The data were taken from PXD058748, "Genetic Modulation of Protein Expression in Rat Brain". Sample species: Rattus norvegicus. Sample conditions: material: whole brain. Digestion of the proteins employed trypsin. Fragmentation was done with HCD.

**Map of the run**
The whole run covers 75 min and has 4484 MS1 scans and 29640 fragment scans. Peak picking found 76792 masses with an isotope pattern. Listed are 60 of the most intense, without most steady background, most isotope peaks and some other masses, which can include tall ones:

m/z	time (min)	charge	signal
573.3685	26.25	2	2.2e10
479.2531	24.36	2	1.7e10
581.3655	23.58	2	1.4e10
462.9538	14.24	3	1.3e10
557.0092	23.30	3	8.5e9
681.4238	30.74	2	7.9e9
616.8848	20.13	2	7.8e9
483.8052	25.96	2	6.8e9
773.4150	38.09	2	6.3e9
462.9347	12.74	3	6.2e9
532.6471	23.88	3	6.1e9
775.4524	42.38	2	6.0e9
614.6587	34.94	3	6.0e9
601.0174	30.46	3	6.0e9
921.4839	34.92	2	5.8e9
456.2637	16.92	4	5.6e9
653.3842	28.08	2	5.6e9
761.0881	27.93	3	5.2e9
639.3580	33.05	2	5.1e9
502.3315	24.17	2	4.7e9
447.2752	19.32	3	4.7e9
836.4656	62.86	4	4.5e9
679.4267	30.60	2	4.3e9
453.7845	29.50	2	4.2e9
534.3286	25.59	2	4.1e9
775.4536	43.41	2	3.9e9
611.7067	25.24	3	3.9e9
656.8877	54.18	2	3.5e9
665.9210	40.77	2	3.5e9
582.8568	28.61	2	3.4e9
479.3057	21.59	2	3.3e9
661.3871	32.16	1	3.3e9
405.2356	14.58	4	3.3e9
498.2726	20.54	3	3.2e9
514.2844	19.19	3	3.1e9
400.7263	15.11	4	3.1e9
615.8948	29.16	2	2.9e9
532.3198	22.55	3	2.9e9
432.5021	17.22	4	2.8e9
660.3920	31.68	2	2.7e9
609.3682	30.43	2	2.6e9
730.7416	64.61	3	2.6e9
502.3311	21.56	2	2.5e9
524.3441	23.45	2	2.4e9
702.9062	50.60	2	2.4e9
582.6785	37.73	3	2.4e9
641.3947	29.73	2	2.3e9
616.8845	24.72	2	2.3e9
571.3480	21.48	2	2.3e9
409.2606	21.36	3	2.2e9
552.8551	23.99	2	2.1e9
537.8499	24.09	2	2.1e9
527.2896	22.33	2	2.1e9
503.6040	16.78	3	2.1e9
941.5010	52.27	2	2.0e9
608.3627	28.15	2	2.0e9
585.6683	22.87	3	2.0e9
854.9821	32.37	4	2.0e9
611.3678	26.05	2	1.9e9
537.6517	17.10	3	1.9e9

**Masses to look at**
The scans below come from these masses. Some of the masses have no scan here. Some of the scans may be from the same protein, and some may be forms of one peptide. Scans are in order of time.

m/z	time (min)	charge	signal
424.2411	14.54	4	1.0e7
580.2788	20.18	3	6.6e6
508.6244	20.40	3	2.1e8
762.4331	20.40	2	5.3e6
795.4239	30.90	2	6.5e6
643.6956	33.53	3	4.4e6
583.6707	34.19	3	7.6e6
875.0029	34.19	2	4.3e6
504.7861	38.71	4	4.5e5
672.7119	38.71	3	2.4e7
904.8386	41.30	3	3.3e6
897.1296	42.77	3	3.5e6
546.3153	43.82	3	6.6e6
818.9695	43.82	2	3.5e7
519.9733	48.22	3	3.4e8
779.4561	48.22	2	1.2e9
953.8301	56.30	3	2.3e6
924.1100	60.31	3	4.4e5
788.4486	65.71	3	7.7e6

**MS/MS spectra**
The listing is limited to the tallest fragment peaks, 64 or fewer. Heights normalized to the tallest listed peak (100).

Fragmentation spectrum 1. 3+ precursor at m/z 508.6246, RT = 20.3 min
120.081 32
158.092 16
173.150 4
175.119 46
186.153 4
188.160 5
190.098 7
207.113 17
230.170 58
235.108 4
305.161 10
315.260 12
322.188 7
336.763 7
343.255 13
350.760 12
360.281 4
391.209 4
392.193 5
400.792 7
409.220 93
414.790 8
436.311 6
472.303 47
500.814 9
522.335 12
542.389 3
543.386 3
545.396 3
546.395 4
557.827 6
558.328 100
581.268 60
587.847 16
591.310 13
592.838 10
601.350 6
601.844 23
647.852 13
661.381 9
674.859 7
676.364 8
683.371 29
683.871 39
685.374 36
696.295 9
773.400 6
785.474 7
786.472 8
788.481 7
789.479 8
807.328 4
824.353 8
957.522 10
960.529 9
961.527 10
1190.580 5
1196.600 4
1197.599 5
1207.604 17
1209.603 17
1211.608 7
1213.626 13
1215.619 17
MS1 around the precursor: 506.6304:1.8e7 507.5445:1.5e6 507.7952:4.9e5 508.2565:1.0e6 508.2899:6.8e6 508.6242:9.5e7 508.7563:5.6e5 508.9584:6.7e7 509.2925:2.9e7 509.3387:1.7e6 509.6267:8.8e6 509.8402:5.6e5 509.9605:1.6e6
Assignment: [+229.1629]-LK[+229.1629]QDGDSFR (confidence 0.99)
What each peak is:
120.081 32 imm(F)
158.092 16 y1-NH3
173.150 4 unassigned
175.119 46 y1
186.153 4 unassigned
188.160 5 unassigned
190.098 7 unassigned
207.113 17 SF-CO internal
230.170 58 tag ion
235.108 4 SF internal
305.161 10 y2-NH3
315.260 12 a1
322.188 7 y2
336.763 7 unassigned
343.255 13 b1
350.760 12 b2²⁺
360.281 4 unassigned
391.209 4 y3-H2O
392.193 5 y3-NH3
400.792 7 unassigned
409.220 93 y3
414.790 8 b3²⁺
436.311 6 unassigned
472.303 47 b4²⁺
500.814 9 b5²⁺
522.335 12 unassigned
542.389 3 unassigned
543.386 3 unassigned
545.396 3 unassigned
546.395 4 unassigned
557.827 6 unassigned
558.328 100 b6²⁺
581.268 60 y5
587.847 16 unassigned
591.310 13 y8²⁺
592.838 10 b7-H2O²⁺
601.350 6 K[+229.1629]QD internal
601.844 23 b7²⁺
647.852 13 unassigned
661.381 9 unassigned
674.859 7 unassigned
676.364 8 unassigned
683.371 29 unassigned
683.871 39 unassigned
685.374 36 unassigned
696.295 9 y6
773.400 6 unassigned
785.474 7 unassigned
786.472 8 unassigned
788.481 7 unassigned
789.479 8 unassigned
807.328 4 y7-NH3
824.353 8 y7
957.522 10 unassigned
960.529 9 unassigned
961.527 10 unassigned
1190.580 5 unassigned
1196.600 4 unassigned
1197.599 5 unassigned
1207.604 17 unassigned
1209.603 17 unassigned
1211.608 7 unassigned
1213.626 13 unassigned
1215.619 17 unassigned

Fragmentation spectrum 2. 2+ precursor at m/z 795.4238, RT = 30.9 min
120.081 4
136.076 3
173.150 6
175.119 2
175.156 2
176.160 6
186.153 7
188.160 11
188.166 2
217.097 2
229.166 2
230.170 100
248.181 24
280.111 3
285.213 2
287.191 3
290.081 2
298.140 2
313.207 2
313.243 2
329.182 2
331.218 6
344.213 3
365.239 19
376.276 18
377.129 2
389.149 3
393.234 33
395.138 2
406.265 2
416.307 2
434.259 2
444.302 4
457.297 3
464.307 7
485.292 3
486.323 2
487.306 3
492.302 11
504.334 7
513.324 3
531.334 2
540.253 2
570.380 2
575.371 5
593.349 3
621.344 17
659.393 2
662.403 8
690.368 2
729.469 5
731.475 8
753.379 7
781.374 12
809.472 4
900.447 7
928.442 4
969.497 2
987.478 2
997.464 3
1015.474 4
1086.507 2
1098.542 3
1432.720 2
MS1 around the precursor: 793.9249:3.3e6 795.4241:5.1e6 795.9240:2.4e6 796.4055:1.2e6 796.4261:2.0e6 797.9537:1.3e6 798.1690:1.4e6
Assignment: [+229.1629]-YVEC[+57.0215]FSAQK[+229.1629] (confidence 0.99)
What each peak is:
120.081 4 imm(F)
136.076 3 imm(Y)
173.150 6 unassigned
175.119 2 unassigned
175.156 2 unassigned
176.160 6 unassigned
186.153 7 unassigned
188.160 11 unassigned
188.166 2 unassigned
217.097 2 unassigned
229.166 2 unassigned
230.170 100 tag ion
248.181 24 unassigned
280.111 3 unassigned
285.213 2 unassigned
287.191 3 unassigned
290.081 2 EC[+57.0215] internal
298.140 2 unassigned
313.207 2 unassigned
313.243 2 unassigned
329.182 2 unassigned
331.218 6 unassigned
344.213 3 unassigned
365.239 19 a1
376.276 18 y1
377.129 2 C[+57.0215]FS-H2O internal
389.149 3 VEC[+57.0215] internal
393.234 33 b1
395.138 2 C[+57.0215]FS internal
406.265 2 unassigned
416.307 2 unassigned
434.259 2 unassigned
444.302 4 unassigned
457.297 3 unassigned
464.307 7 a2
485.292 3 unassigned
486.323 2 y2-H2O
487.306 3 y2-NH3
492.302 11 b2
504.334 7 y2
513.324 3 unassigned
531.334 2 unassigned
540.253 2 unassigned
570.380 2 unassigned
575.371 5 y3
593.349 3 a3
621.344 17 b3
659.393 2 unassigned
662.403 8 y4
690.368 2 unassigned
729.469 5 unassigned
731.475 8 unassigned
753.379 7 a4
781.374 12 b4
809.472 4 y5
900.447 7 a5
928.442 4 b5
969.497 2 y6
987.478 2 a6
997.464 3 b6-H2O
1015.474 4 b6
1086.507 2 b7
1098.542 3 y7
1432.720 2 unassigned

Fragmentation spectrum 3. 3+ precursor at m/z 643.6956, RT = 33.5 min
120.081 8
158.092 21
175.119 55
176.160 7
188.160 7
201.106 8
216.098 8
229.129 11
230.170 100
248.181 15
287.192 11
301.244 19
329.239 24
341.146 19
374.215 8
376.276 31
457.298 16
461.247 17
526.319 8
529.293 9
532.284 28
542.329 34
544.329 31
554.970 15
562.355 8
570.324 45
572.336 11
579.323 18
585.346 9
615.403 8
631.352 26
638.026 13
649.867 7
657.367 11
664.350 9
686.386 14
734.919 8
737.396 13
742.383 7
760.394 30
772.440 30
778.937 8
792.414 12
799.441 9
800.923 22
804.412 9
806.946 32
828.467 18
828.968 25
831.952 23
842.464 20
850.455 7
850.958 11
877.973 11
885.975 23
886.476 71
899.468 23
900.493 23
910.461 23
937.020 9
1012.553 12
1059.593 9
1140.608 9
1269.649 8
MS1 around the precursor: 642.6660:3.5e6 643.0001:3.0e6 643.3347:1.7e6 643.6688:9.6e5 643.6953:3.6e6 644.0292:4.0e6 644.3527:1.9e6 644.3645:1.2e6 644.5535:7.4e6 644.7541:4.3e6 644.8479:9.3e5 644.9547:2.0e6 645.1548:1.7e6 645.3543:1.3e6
Assignment: [+229.1629]-VQSVEQIREVASGAAR (confidence 0.99)
What each peak is:
120.081 8 unassigned
158.092 21 y1-NH3
175.119 55 y1
176.160 7 unassigned
188.160 7 unassigned
201.106 8 unassigned
216.098 8 QS internal
229.129 11 y2-NH3
230.170 100 tag ion
248.181 15 unassigned
287.192 11 unassigned
301.244 19 a1
329.239 24 b1
341.146 19 unassigned
374.215 8 y4
376.276 31 unassigned
457.298 16 b2
461.247 17 y5
526.319 8 b3-H2O
529.293 9 unassigned
532.284 28 y6
542.329 34 unassigned
544.329 31 b3
554.970 15 unassigned
562.355 8 unassigned
570.324 45 unassigned
572.336 11 unassigned
579.323 18 y11²⁺
585.346 9 b8²⁺
615.403 8 unassigned
631.352 26 y7
638.026 13 prec-NH3³⁺
649.867 7 b9²⁺
657.367 11 unassigned
664.350 9 unassigned
686.386 14 unassigned
734.919 8 b11²⁺
737.396 13 unassigned
742.383 7 y8-H2O
760.394 30 y8
772.440 30 b5
778.937 8 unassigned
792.414 12 y15-NH3²⁺
799.441 9 unassigned
800.923 22 y15²⁺
804.412 9 unassigned
806.946 32 b13²⁺
828.467 18 unassigned
828.968 25 unassigned
831.952 23 unassigned
842.464 20 b14²⁺
850.455 7 unassigned
850.958 11 unassigned
877.973 11 unassigned
885.975 23 unassigned
886.476 71 unassigned
899.468 23 y9-NH3
900.493 23 b6
910.461 23 unassigned
937.020 9 unassigned
1012.553 12 y10-NH3
1059.593 9 unassigned
1140.608 9 y11-NH3
1269.649 8 y12-NH3

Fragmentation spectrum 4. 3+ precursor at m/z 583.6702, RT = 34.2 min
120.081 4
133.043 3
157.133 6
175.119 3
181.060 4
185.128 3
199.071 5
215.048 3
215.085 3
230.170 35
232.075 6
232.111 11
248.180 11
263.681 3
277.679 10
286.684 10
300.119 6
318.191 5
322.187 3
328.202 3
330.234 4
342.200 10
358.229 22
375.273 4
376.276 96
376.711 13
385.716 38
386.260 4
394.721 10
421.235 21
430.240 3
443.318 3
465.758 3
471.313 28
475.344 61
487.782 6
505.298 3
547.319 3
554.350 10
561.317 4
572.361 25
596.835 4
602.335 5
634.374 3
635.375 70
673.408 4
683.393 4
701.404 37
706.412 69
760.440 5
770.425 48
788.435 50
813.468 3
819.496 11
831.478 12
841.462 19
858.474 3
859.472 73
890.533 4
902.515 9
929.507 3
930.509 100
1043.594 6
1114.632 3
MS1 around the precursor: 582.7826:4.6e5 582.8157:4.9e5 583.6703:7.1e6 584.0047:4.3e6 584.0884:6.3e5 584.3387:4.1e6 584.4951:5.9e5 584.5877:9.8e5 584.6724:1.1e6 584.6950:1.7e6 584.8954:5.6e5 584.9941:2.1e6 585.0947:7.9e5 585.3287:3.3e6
Assignment: [+229.1629]-QLTESAAIAC[+57.0215]VK[+229.1629] (confidence 0.99)
What each peak is:
120.081 4 unassigned
133.043 3 imm(C(cam))
157.133 6 AI-CO internal
175.119 3 unassigned
181.060 4 unassigned
185.128 3 AI internal
199.071 5 unassigned
215.048 3 unassigned
215.085 3 unassigned
230.170 35 tag ion
232.075 6 AC[+57.0215] internal
232.111 11 unassigned
248.180 11 unassigned
263.681 3 unassigned
277.679 10 unassigned
286.684 10 unassigned
300.119 6 unassigned
318.191 5 y3²⁺
322.187 3 unassigned
328.202 3 unassigned
330.234 4 a1
342.200 10 unassigned
358.229 22 b1
375.273 4 unassigned
376.276 96 y1
376.711 13 unassigned
385.716 38 unassigned
386.260 4 unassigned
394.721 10 unassigned
421.235 21 unassigned
430.240 3 unassigned
443.318 3 a2
465.758 3 unassigned
471.313 28 b2
475.344 61 y2
487.782 6 unassigned
505.298 3 unassigned
547.319 3 unassigned
554.350 10 b3-H2O
561.317 4 unassigned
572.361 25 b3
596.835 4 unassigned
602.335 5 unassigned
634.374 3 unassigned
635.375 70 y3
673.408 4 a4
683.393 4 b4-H2O
701.404 37 b4
706.412 69 y4
760.440 5 a5
770.425 48 b5-H2O
788.435 50 b5
813.468 3 unassigned
819.496 11 y5
831.478 12 a6
841.462 19 b6-H2O
858.474 3 unassigned
859.472 73 b6
890.533 4 y6
902.515 9 a7
929.507 3 unassigned
930.509 100 b7
1043.594 6 b8
1114.632 3 b9

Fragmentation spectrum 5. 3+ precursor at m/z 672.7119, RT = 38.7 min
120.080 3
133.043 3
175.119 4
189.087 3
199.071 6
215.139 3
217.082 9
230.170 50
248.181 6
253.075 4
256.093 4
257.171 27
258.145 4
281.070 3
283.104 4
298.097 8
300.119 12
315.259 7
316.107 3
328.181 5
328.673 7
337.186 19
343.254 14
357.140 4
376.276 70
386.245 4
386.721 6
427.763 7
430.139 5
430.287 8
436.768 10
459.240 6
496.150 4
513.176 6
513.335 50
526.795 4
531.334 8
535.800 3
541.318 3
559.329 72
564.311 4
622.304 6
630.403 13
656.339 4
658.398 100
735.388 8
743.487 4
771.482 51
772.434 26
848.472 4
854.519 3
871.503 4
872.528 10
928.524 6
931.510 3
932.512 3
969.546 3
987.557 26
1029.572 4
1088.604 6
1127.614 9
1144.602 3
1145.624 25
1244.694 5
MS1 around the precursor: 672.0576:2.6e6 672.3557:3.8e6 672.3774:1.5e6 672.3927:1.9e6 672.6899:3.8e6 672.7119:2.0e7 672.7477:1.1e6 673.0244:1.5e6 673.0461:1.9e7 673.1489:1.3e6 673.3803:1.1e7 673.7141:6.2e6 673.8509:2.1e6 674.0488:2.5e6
Assignment: [+229.1629]-LSEVITDTGVVC[+57.0215]HK[+229.1629] (confidence 0.99)
What each peak is:
120.080 3 unassigned
133.043 3 imm(C(cam))
175.119 4 unassigned
189.087 3 SE-CO internal
199.071 6 SE-H2O internal
215.139 3 IT internal
217.082 9 SE internal
230.170 50 tag ion
248.181 6 unassigned
253.075 4 unassigned
256.093 4 unassigned
257.171 27 y2²⁺
258.145 4 TGV internal
281.070 3 unassigned
283.104 4 unassigned
298.097 8 C[+57.0215]H internal
300.119 12 unassigned
315.259 7 a1
316.107 3 unassigned
328.181 5 unassigned
328.673 7 y3-NH3²⁺
337.186 19 y3²⁺
343.254 14 b1
357.140 4 unassigned
376.276 70 y1
386.245 4 unassigned
386.721 6 y4²⁺
427.763 7 unassigned
430.139 5 unassigned
430.287 8 b2
436.768 10 unassigned
459.240 6 unassigned
496.150 4 unassigned
513.176 6 unassigned
513.335 50 y2
526.795 4 unassigned
531.334 8 a3
535.800 3 unassigned
541.318 3 b3-H2O
559.329 72 b3
564.311 4 unassigned
622.304 6 unassigned
630.403 13 a4
656.339 4 y3-NH3
658.398 100 b4
735.388 8 unassigned
743.487 4 a5
771.482 51 b5
772.434 26 y4
848.472 4 unassigned
854.519 3 b6-H2O
871.503 4 y5
872.528 10 b6
928.524 6 y6
931.510 3 unassigned
932.512 3 unassigned
969.546 3 b7-H2O
987.557 26 b7
1029.572 4 y7
1088.604 6 b8
1127.614 9 b9-H2O
1144.602 3 y8
1145.624 25 b9
1244.694 5 b10

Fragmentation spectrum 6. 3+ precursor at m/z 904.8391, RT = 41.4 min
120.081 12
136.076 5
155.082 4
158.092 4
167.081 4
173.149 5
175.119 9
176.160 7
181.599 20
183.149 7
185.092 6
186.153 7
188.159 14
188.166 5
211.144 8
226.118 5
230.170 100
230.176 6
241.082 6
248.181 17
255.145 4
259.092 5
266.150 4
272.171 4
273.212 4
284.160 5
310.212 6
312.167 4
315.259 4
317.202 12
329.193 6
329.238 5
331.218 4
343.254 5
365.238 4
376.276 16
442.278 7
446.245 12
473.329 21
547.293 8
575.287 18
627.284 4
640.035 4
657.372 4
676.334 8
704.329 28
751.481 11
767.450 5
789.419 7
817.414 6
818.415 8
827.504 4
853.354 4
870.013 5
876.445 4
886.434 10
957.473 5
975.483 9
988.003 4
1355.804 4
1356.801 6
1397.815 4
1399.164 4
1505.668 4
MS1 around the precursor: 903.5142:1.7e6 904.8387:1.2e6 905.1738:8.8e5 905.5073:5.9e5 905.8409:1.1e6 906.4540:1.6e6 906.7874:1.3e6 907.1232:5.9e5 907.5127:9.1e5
Assignment: [+229.1629]-SEEELSAPSVVSC[+57.0215]K[+229.1629]PLVLGPR (confidence 0.99)
What each peak is:
120.081 12 unassigned
136.076 5 unassigned
155.082 4 unassigned
158.092 4 y1-NH3
167.081 4 unassigned
173.149 5 unassigned
175.119 9 y1
176.160 7 unassigned
181.599 20 unassigned
183.149 7 unassigned
185.092 6 unassigned
186.153 7 unassigned
188.159 14 unassigned
188.166 5 unassigned
211.144 8 unassigned
226.118 5 unassigned
230.170 100 tag ion
230.176 6 unassigned
241.082 6 unassigned
248.181 17 unassigned
255.145 4 y2-NH3
259.092 5 unassigned
266.150 4 PSV-H2O internal
272.171 4 y2
273.212 4 unassigned
284.160 5 PSV internal
310.212 6 PLV internal
312.167 4 y3-NH3
315.259 4 unassigned
317.202 12 b1
329.193 6 y3
329.238 5 unassigned
331.218 4 unassigned
343.254 5 unassigned
365.238 4 unassigned
376.276 16 unassigned
442.278 7 y4
446.245 12 b2
473.329 21 unassigned
547.293 8 a3
575.287 18 b3
627.284 4 unassigned
640.035 4 unassigned
657.372 4 unassigned
676.334 8 a4
704.329 28 b4
751.481 11 y7
767.450 5 unassigned
789.419 7 a5
817.414 6 b5
818.415 8 unassigned
827.504 4 unassigned
853.354 4 unassigned
870.013 5 unassigned
876.445 4 unassigned
886.434 10 b6-H2O
957.473 5 b7-H2O
975.483 9 b7
988.003 4 unassigned
1355.804 4 y10
1356.801 6 y10 isotope
1397.815 4 unassigned
1399.164 4 unassigned
1505.668 4 unassigned

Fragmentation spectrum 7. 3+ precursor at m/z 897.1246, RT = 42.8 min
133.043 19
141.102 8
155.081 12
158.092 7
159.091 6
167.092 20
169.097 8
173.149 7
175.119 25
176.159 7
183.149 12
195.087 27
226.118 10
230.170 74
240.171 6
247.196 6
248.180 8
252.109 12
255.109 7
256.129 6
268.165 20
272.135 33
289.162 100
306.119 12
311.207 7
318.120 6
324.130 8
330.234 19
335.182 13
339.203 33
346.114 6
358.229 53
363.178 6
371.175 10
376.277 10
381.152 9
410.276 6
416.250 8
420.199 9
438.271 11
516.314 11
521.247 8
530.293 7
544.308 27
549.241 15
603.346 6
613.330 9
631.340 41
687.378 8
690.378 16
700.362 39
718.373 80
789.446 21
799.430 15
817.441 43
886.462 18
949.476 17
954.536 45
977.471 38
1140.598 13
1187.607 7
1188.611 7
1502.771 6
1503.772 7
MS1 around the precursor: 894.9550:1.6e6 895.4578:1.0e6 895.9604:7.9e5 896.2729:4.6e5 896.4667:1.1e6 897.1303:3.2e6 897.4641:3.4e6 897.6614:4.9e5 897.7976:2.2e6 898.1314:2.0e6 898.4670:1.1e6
Assignment: [+229.1629]-QWSSVC[+57.0215]PLPAGHGEPGIAVLDNR (confidence 0.90)
What each peak is:
133.043 19 imm(C(cam))
141.102 8 PA-CO internal
155.081 12 PG internal
158.092 7 y1-NH3
159.091 6 imm(W)
167.092 20 GH-CO internal
169.097 8 PA internal
173.149 7 unassigned
175.119 25 y1
176.159 7 unassigned
183.149 12 unassigned
195.087 27 GH internal
226.118 10 PAG internal
230.170 74 tag ion
240.171 6 unassigned
247.196 6 unassigned
248.180 8 unassigned
252.109 12 GHG internal
255.109 7 unassigned
256.129 6 unassigned
268.165 20 PGI internal
272.135 33 y2-NH3
289.162 100 y2
306.119 12 HGE-H2O internal
311.207 7 unassigned
318.120 6 unassigned
324.130 8 HGE internal
330.234 19 a1
335.182 13 unassigned
339.203 33 LPAG internal
346.114 6 unassigned
358.229 53 b1
363.178 6 PAGH internal
371.175 10 C[+57.0215]PL internal
376.277 10 unassigned
381.152 9 GHGE internal
410.276 6 unassigned
416.250 8 unassigned
420.199 9 PAGHG internal
438.271 11 PGIAV internal
516.314 11 a2
521.247 8 unassigned
530.293 7 unassigned
544.308 27 b2
549.241 15 PAGHGE internal
603.346 6 a3
613.330 9 b3-H2O
631.340 41 b3
687.378 8 y6
690.378 16 a4
700.362 39 b4-H2O
718.373 80 b4
789.446 21 a5
799.430 15 b5-H2O
817.441 43 b5
886.462 18 unassigned
949.476 17 a6
954.536 45 y9
977.471 38 b6
1140.598 13 y11
1187.607 7 b8
1188.611 7 b8 isotope
1502.771 6 y15
1503.772 7 y15 isotope

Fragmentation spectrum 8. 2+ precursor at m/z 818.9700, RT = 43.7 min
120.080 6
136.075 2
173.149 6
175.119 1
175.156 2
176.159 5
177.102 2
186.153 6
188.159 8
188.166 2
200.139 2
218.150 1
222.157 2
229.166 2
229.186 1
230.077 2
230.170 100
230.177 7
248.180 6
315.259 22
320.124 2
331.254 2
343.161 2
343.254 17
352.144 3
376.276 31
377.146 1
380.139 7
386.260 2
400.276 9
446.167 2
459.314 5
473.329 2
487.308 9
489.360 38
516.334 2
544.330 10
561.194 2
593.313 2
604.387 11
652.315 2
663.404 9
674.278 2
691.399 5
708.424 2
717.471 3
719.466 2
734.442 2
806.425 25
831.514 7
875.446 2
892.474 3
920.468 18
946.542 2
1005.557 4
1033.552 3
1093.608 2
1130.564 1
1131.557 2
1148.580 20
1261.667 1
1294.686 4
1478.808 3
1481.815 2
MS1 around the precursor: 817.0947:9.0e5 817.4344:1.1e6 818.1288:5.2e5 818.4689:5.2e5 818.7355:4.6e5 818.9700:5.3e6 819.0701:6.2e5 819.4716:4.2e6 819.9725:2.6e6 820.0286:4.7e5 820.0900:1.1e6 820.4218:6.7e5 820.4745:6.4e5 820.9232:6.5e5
Assignment: [+229.1629]-IGSGFDNIDIK[+229.1629] (confidence 0.99)
What each peak is:
120.080 6 imm(F)
136.075 2 unassigned
173.149 6 unassigned
175.119 1 unassigned
175.156 2 unassigned
176.159 5 unassigned
177.102 2 unassigned
186.153 6 unassigned
188.159 8 unassigned
188.166 2 unassigned
200.139 2 unassigned
218.150 1 unassigned
222.157 2 unassigned
229.166 2 unassigned
229.186 1 unassigned
230.077 2 DN internal
230.170 100 tag ion
230.177 7 unassigned
248.180 6 unassigned
315.259 22 a1
320.124 2 GFD internal
331.254 2 unassigned
343.161 2 DNI internal
343.254 17 b1
352.144 3 unassigned
376.276 31 y1
377.146 1 FDN internal
380.139 7 unassigned
386.260 2 unassigned
400.276 9 b2
446.167 2 unassigned
459.314 5 a3
473.329 2 unassigned
487.308 9 b3
489.360 38 y2
516.334 2 a4
544.330 10 b4
561.194 2 unassigned
593.313 2 unassigned
604.387 11 y3
652.315 2 unassigned
663.404 9 a5
674.278 2 unassigned
691.399 5 b5
708.424 2 unassigned
717.471 3 y4
719.466 2 unassigned
734.442 2 unassigned
806.425 25 b6
831.514 7 y5
875.446 2 unassigned
892.474 3 a7
920.468 18 b7
946.542 2 y6
1005.557 4 a8
1033.552 3 b8
1093.608 2 y7
1130.564 1 b9-H2O
1131.557 2 b9-NH3
1148.580 20 b9
1261.667 1 b10
1294.686 4 y10
1478.808 3 unassigned
1481.815 2 unassigned

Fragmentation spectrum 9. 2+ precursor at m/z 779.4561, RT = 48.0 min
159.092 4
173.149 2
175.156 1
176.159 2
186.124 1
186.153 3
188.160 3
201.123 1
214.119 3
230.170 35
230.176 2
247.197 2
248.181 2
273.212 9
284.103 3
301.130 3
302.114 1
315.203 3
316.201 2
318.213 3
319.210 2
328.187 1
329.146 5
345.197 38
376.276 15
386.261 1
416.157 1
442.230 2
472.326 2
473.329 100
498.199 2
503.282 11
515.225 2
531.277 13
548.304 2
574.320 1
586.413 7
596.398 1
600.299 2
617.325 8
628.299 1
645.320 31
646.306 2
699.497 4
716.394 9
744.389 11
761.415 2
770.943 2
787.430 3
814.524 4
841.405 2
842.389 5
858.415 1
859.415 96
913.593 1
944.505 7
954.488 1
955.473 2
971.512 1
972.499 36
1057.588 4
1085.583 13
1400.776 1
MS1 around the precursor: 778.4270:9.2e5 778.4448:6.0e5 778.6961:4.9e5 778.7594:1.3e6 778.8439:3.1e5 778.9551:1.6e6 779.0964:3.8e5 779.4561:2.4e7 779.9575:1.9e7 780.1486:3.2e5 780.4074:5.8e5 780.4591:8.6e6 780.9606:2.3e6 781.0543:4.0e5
Assignment: [+229.1629]-DWNVDLIPK[+229.1629] (confidence 0.99)
What each peak is:
159.092 4 imm(W)
173.149 2 unassigned
175.156 1 unassigned
176.159 2 unassigned
186.124 1 NV-CO internal
186.153 3 unassigned
188.160 3 unassigned
201.123 1 unassigned
214.119 3 NV internal
230.170 35 tag ion
230.176 2 unassigned
247.197 2 unassigned
248.181 2 unassigned
273.212 9 unassigned
284.103 3 unassigned
301.130 3 WN internal
302.114 1 unassigned
315.203 3 unassigned
316.201 2 unassigned
318.213 3 unassigned
319.210 2 unassigned
328.187 1 VDL internal
329.146 5 NVD internal
345.197 38 b1
376.276 15 y1
386.261 1 unassigned
416.157 1 unassigned
442.230 2 NVDL internal
472.326 2 unassigned
473.329 100 y2
498.199 2 unassigned
503.282 11 a2
515.225 2 WNVD internal
531.277 13 b2
548.304 2 unassigned
574.320 1 unassigned
586.413 7 y3
596.398 1 unassigned
600.299 2 unassigned
617.325 8 a3
628.299 1 b3-NH3
645.320 31 b3
646.306 2 unassigned
699.497 4 y4
716.394 9 a4
744.389 11 b4
761.415 2 unassigned
770.943 2 prec-NH3²⁺
787.430 3 unassigned
814.524 4 y5
841.405 2 b5-H2O
842.389 5 b5-NH3
858.415 1 unassigned
859.415 96 b5
913.593 1 y6
944.505 7 a6
954.488 1 b6-H2O
955.473 2 b6-NH3
971.512 1 unassigned
972.499 36 b6
1057.588 4 a7
1085.583 13 b7
1400.776 1 unassigned

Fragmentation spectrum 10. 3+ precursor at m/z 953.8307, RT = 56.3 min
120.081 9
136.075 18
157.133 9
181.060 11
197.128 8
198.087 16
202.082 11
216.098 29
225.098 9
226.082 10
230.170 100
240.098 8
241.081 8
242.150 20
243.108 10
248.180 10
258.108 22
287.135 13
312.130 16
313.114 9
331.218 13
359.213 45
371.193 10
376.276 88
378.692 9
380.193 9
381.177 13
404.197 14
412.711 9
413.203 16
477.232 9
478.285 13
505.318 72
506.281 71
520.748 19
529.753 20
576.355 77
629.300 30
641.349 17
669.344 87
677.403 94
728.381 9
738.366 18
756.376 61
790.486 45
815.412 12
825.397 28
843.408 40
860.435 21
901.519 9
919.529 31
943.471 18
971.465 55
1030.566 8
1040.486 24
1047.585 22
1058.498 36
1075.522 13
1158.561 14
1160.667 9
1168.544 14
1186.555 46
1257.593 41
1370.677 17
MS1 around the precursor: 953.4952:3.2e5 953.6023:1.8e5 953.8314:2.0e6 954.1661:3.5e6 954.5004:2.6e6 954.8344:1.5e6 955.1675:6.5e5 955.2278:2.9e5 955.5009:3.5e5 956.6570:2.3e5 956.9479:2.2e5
Assignment: [+229.1629]-EFYSSQSQALQNSLQELTAEK[+229.1629] (confidence 0.99)
What each peak is:
120.081 9 imm(F)
136.075 18 imm(Y)
157.133 9 unassigned
181.060 11 unassigned
197.128 8 unassigned
198.087 16 SQ-H2O internal
202.082 11 NS internal
216.098 29 SQ internal
225.098 9 unassigned
226.082 10 unassigned
230.170 100 tag ion
240.098 8 QE-H2O internal
241.081 8 unassigned
242.150 20 LQ internal
243.108 10 QN internal
248.180 10 unassigned
258.108 22 QE internal
287.135 13 SQA internal
312.130 16 unassigned
313.114 9 unassigned
331.218 13 a1
359.213 45 b1
371.193 10 LQE internal
376.276 88 y1
378.692 9 unassigned
380.193 9 unassigned
381.177 13 unassigned
404.197 14 unassigned
412.711 9 unassigned
413.203 16 unassigned
477.232 9 unassigned
478.285 13 a2
505.318 72 y2
506.281 71 b2
520.748 19 unassigned
529.753 20 unassigned
576.355 77 y3
629.300 30 unassigned
641.349 17 a3
669.344 87 b3
677.403 94 y4
728.381 9 a4
738.366 18 b4-H2O
756.376 61 b4
790.486 45 y5
815.412 12 a5
825.397 28 b5-H2O
843.408 40 b5
860.435 21 unassigned
901.519 9 y6-H2O
919.529 31 y6
943.471 18 a6
971.465 55 b6
1030.566 8 y7-NH3
1040.486 24 b7-H2O
1047.585 22 y7
1058.498 36 b7
1075.522 13 unassigned
1158.561 14 a8
1160.667 9 y8
1168.544 14 b8-H2O
1186.555 46 b8
1257.593 41 b9
1370.677 17 b10

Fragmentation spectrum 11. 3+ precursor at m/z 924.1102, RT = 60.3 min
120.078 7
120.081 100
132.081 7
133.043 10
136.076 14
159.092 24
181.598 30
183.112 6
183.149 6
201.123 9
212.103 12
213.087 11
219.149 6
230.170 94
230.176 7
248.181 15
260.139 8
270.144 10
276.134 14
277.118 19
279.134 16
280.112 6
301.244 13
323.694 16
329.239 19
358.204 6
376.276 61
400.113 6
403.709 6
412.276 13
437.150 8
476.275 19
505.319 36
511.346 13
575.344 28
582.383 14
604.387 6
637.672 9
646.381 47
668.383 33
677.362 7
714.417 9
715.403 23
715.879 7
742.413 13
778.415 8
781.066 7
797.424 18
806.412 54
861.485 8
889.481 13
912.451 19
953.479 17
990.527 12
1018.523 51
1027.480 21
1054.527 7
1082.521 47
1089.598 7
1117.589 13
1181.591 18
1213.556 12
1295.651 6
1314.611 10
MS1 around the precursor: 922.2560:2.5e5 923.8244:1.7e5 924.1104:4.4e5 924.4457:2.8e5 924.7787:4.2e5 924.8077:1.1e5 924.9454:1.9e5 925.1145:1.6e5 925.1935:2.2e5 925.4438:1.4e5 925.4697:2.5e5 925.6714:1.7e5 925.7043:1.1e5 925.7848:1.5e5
Assignment: [+229.1629]-VM[+15.9949]VAC[+57.0215]FEVFQTWDDEYEK[+229.1629] (confidence 0.99)
What each peak is:
120.078 7 unassigned
120.081 100 imm(F)
132.081 7 unassigned
133.043 10 imm(C(cam))
136.076 14 imm(Y)
159.092 24 imm(W)
181.598 30 unassigned
183.112 6 unassigned
183.149 6 unassigned
201.123 9 unassigned
212.103 12 unassigned
213.087 11 unassigned
219.149 6 unassigned
230.170 94 tag ion
230.176 7 unassigned
248.181 15 unassigned
260.139 8 unassigned
270.144 10 unassigned
276.134 14 FQ internal
277.118 19 FE internal
279.134 16 unassigned
280.112 6 unassigned
301.244 13 a1
323.694 16 unassigned
329.239 19 b1
358.204 6 unassigned
376.276 61 y1
400.113 6 unassigned
403.709 6 unassigned
412.276 13 b2-CH4SO
437.150 8 C[+57.0215]FE internal
476.275 19 b2
505.319 36 y2
511.346 13 b3-CH4SO
575.344 28 b3
582.383 14 b4-CH4SO
604.387 6 unassigned
637.672 9 unassigned
646.381 47 b4
668.383 33 y3
677.362 7 unassigned
714.417 9 unassigned
715.403 23 unassigned
715.879 7 unassigned
742.413 13 b5-CH4SO
778.415 8 a5
781.066 7 unassigned
797.424 18 y4
806.412 54 b5
861.485 8 unassigned
889.481 13 b6-CH4SO
912.451 19 y5
953.479 17 b6
990.527 12 unassigned
1018.523 51 b7-CH4SO
1027.480 21 y6
1054.527 7 a7
1082.521 47 b7
1089.598 7 unassigned
1117.589 13 b8-CH4SO
1181.591 18 b8
1213.556 12 y7
1295.651 6 unassigned
1314.611 10 y8

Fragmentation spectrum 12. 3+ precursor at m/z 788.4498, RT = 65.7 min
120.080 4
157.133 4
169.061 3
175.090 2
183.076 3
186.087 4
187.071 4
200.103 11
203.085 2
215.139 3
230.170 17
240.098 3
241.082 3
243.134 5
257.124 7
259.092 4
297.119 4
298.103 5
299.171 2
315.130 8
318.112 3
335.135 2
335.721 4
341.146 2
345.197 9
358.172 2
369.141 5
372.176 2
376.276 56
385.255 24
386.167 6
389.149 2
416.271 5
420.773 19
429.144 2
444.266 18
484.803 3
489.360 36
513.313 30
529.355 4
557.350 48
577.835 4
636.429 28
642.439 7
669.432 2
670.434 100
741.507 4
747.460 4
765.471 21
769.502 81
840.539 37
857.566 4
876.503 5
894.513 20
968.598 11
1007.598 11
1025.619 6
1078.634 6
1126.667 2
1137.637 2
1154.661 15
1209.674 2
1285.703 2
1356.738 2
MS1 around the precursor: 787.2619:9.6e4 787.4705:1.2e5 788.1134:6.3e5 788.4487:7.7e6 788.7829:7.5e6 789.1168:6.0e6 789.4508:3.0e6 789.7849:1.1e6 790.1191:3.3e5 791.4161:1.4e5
Assignment: [+229.1629]-DVLLVAQGEMALEEFLK[+229.1629] (confidence 0.99)
What each peak is:
120.080 4 imm(F)
157.133 4 unassigned
169.061 3 GE-H2O internal
175.090 2 MA-CO internal
183.076 3 unassigned
186.087 4 QG internal
187.071 4 GE internal
200.103 11 AQ internal
203.085 2 MA internal
215.139 3 LE-CO internal
230.170 17 tag ion
240.098 3 unassigned
241.082 3 EE-H2O internal
243.134 5 LE internal
257.124 7 AQG internal
259.092 4 EE internal
297.119 4 QGE-H2O internal
298.103 5 unassigned
299.171 2 VAQ internal
315.130 8 QGE internal
318.112 3 GEM internal
335.135 2 unassigned
335.721 4 unassigned
341.146 2 unassigned
345.197 9 b1
358.172 2 unassigned
369.141 5 unassigned
372.176 2 LEE internal
376.276 56 y1
385.255 24 unassigned
386.167 6 AQGE internal
389.149 2 GEMA internal
416.271 5 a2
420.773 19 unassigned
429.144 2 unassigned
444.266 18 b2
484.803 3 unassigned
489.360 36 y2
513.313 30 unassigned
529.355 4 a3
557.350 48 b3
577.835 4 unassigned
636.429 28 y3
642.439 7 a4
669.432 2 unassigned
670.434 100 b4
741.507 4 a5
747.460 4 y4-H2O
765.471 21 y4
769.502 81 b5
840.539 37 b6
857.566 4 unassigned
876.503 5 y5-H2O
894.513 20 y5
968.598 11 b7
1007.598 11 y6
1025.619 6 b8
1078.634 6 y7
1126.667 2 a9
1137.637 2 b9-NH3
1154.661 15 b9
1209.674 2 y8
1285.703 2 b10
1356.738 2 b11

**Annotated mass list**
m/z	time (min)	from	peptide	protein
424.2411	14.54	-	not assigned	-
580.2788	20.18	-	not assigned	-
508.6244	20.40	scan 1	[+229.1629]-LK[+229.1629]QDGDSFR	Dync1h1
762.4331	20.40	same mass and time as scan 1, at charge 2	[+229.1629]-LK[+229.1629]QDGDSFR	Dync1h1
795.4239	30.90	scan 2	[+229.1629]-YVEC[+57.0215]FSAQK[+229.1629]	Ptprg
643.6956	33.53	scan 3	[+229.1629]-VQSVEQIREVASGAAR	Ctbp1 (or a close relative)
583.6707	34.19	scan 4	[+229.1629]-QLTESAAIAC[+57.0215]VK[+229.1629]	Nf1
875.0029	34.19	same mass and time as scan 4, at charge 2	[+229.1629]-QLTESAAIAC[+57.0215]VK[+229.1629]	Nf1
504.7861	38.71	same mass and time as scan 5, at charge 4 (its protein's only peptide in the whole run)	[+229.1629]-LSEVITDTGVVC[+57.0215]HK[+229.1629]	Rasa3 (rests on one peptide)
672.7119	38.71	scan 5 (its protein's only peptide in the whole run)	[+229.1629]-LSEVITDTGVVC[+57.0215]HK[+229.1629]	Rasa3 (rests on one peptide)
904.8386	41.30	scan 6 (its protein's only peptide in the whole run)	[+229.1629]-SEEELSAPSVVSC[+57.0215]K[+229.1629]PLVLGPR	Lgi4 (rests on one peptide)
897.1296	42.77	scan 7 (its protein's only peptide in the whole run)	[+229.1629]-QWSSVC[+57.0215]PLPAGHGEPGIAVLDNR	Klhl22 (rests on one peptide)
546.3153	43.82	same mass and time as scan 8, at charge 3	[+229.1629]-IGSGFDNIDIK[+229.1629]	Ctbp1
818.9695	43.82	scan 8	[+229.1629]-IGSGFDNIDIK[+229.1629]	Ctbp1
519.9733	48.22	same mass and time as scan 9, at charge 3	[+229.1629]-DWNVDLIPK[+229.1629]	Gdi1 (or a close relative)
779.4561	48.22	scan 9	[+229.1629]-DWNVDLIPK[+229.1629]	Gdi1 (or a close relative)
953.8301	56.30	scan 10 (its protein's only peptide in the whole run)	[+229.1629]-EFYSSQSQALQNSLQELTAEK[+229.1629]	Plekhd1 (rests on one peptide)
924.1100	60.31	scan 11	[+229.1629]-VM[+15.9949]VAC[+57.0215]FEVFQTWDDEYEK[+229.1629]	Dync1h1
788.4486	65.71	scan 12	[+229.1629]-DVLLVAQGEMALEEFLK[+229.1629]	Dync1h1

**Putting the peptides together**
- Scans 1, 11 and 12: 3 peptides of Cytoplasmic dynein 1 heavy chain 1 (Dync1h1, P38650). These scans cover residues 410-427, 680-688 and 1446-1462 of its 4644 residues.
- Scans 3 and 8: 2 peptides of C-terminal-binding protein 1 (Ctbp1, Q9Z2F5). These scans cover residues 87-97 and 145-160 of its 430 residues. 1 of the peptides could also come from a close relative.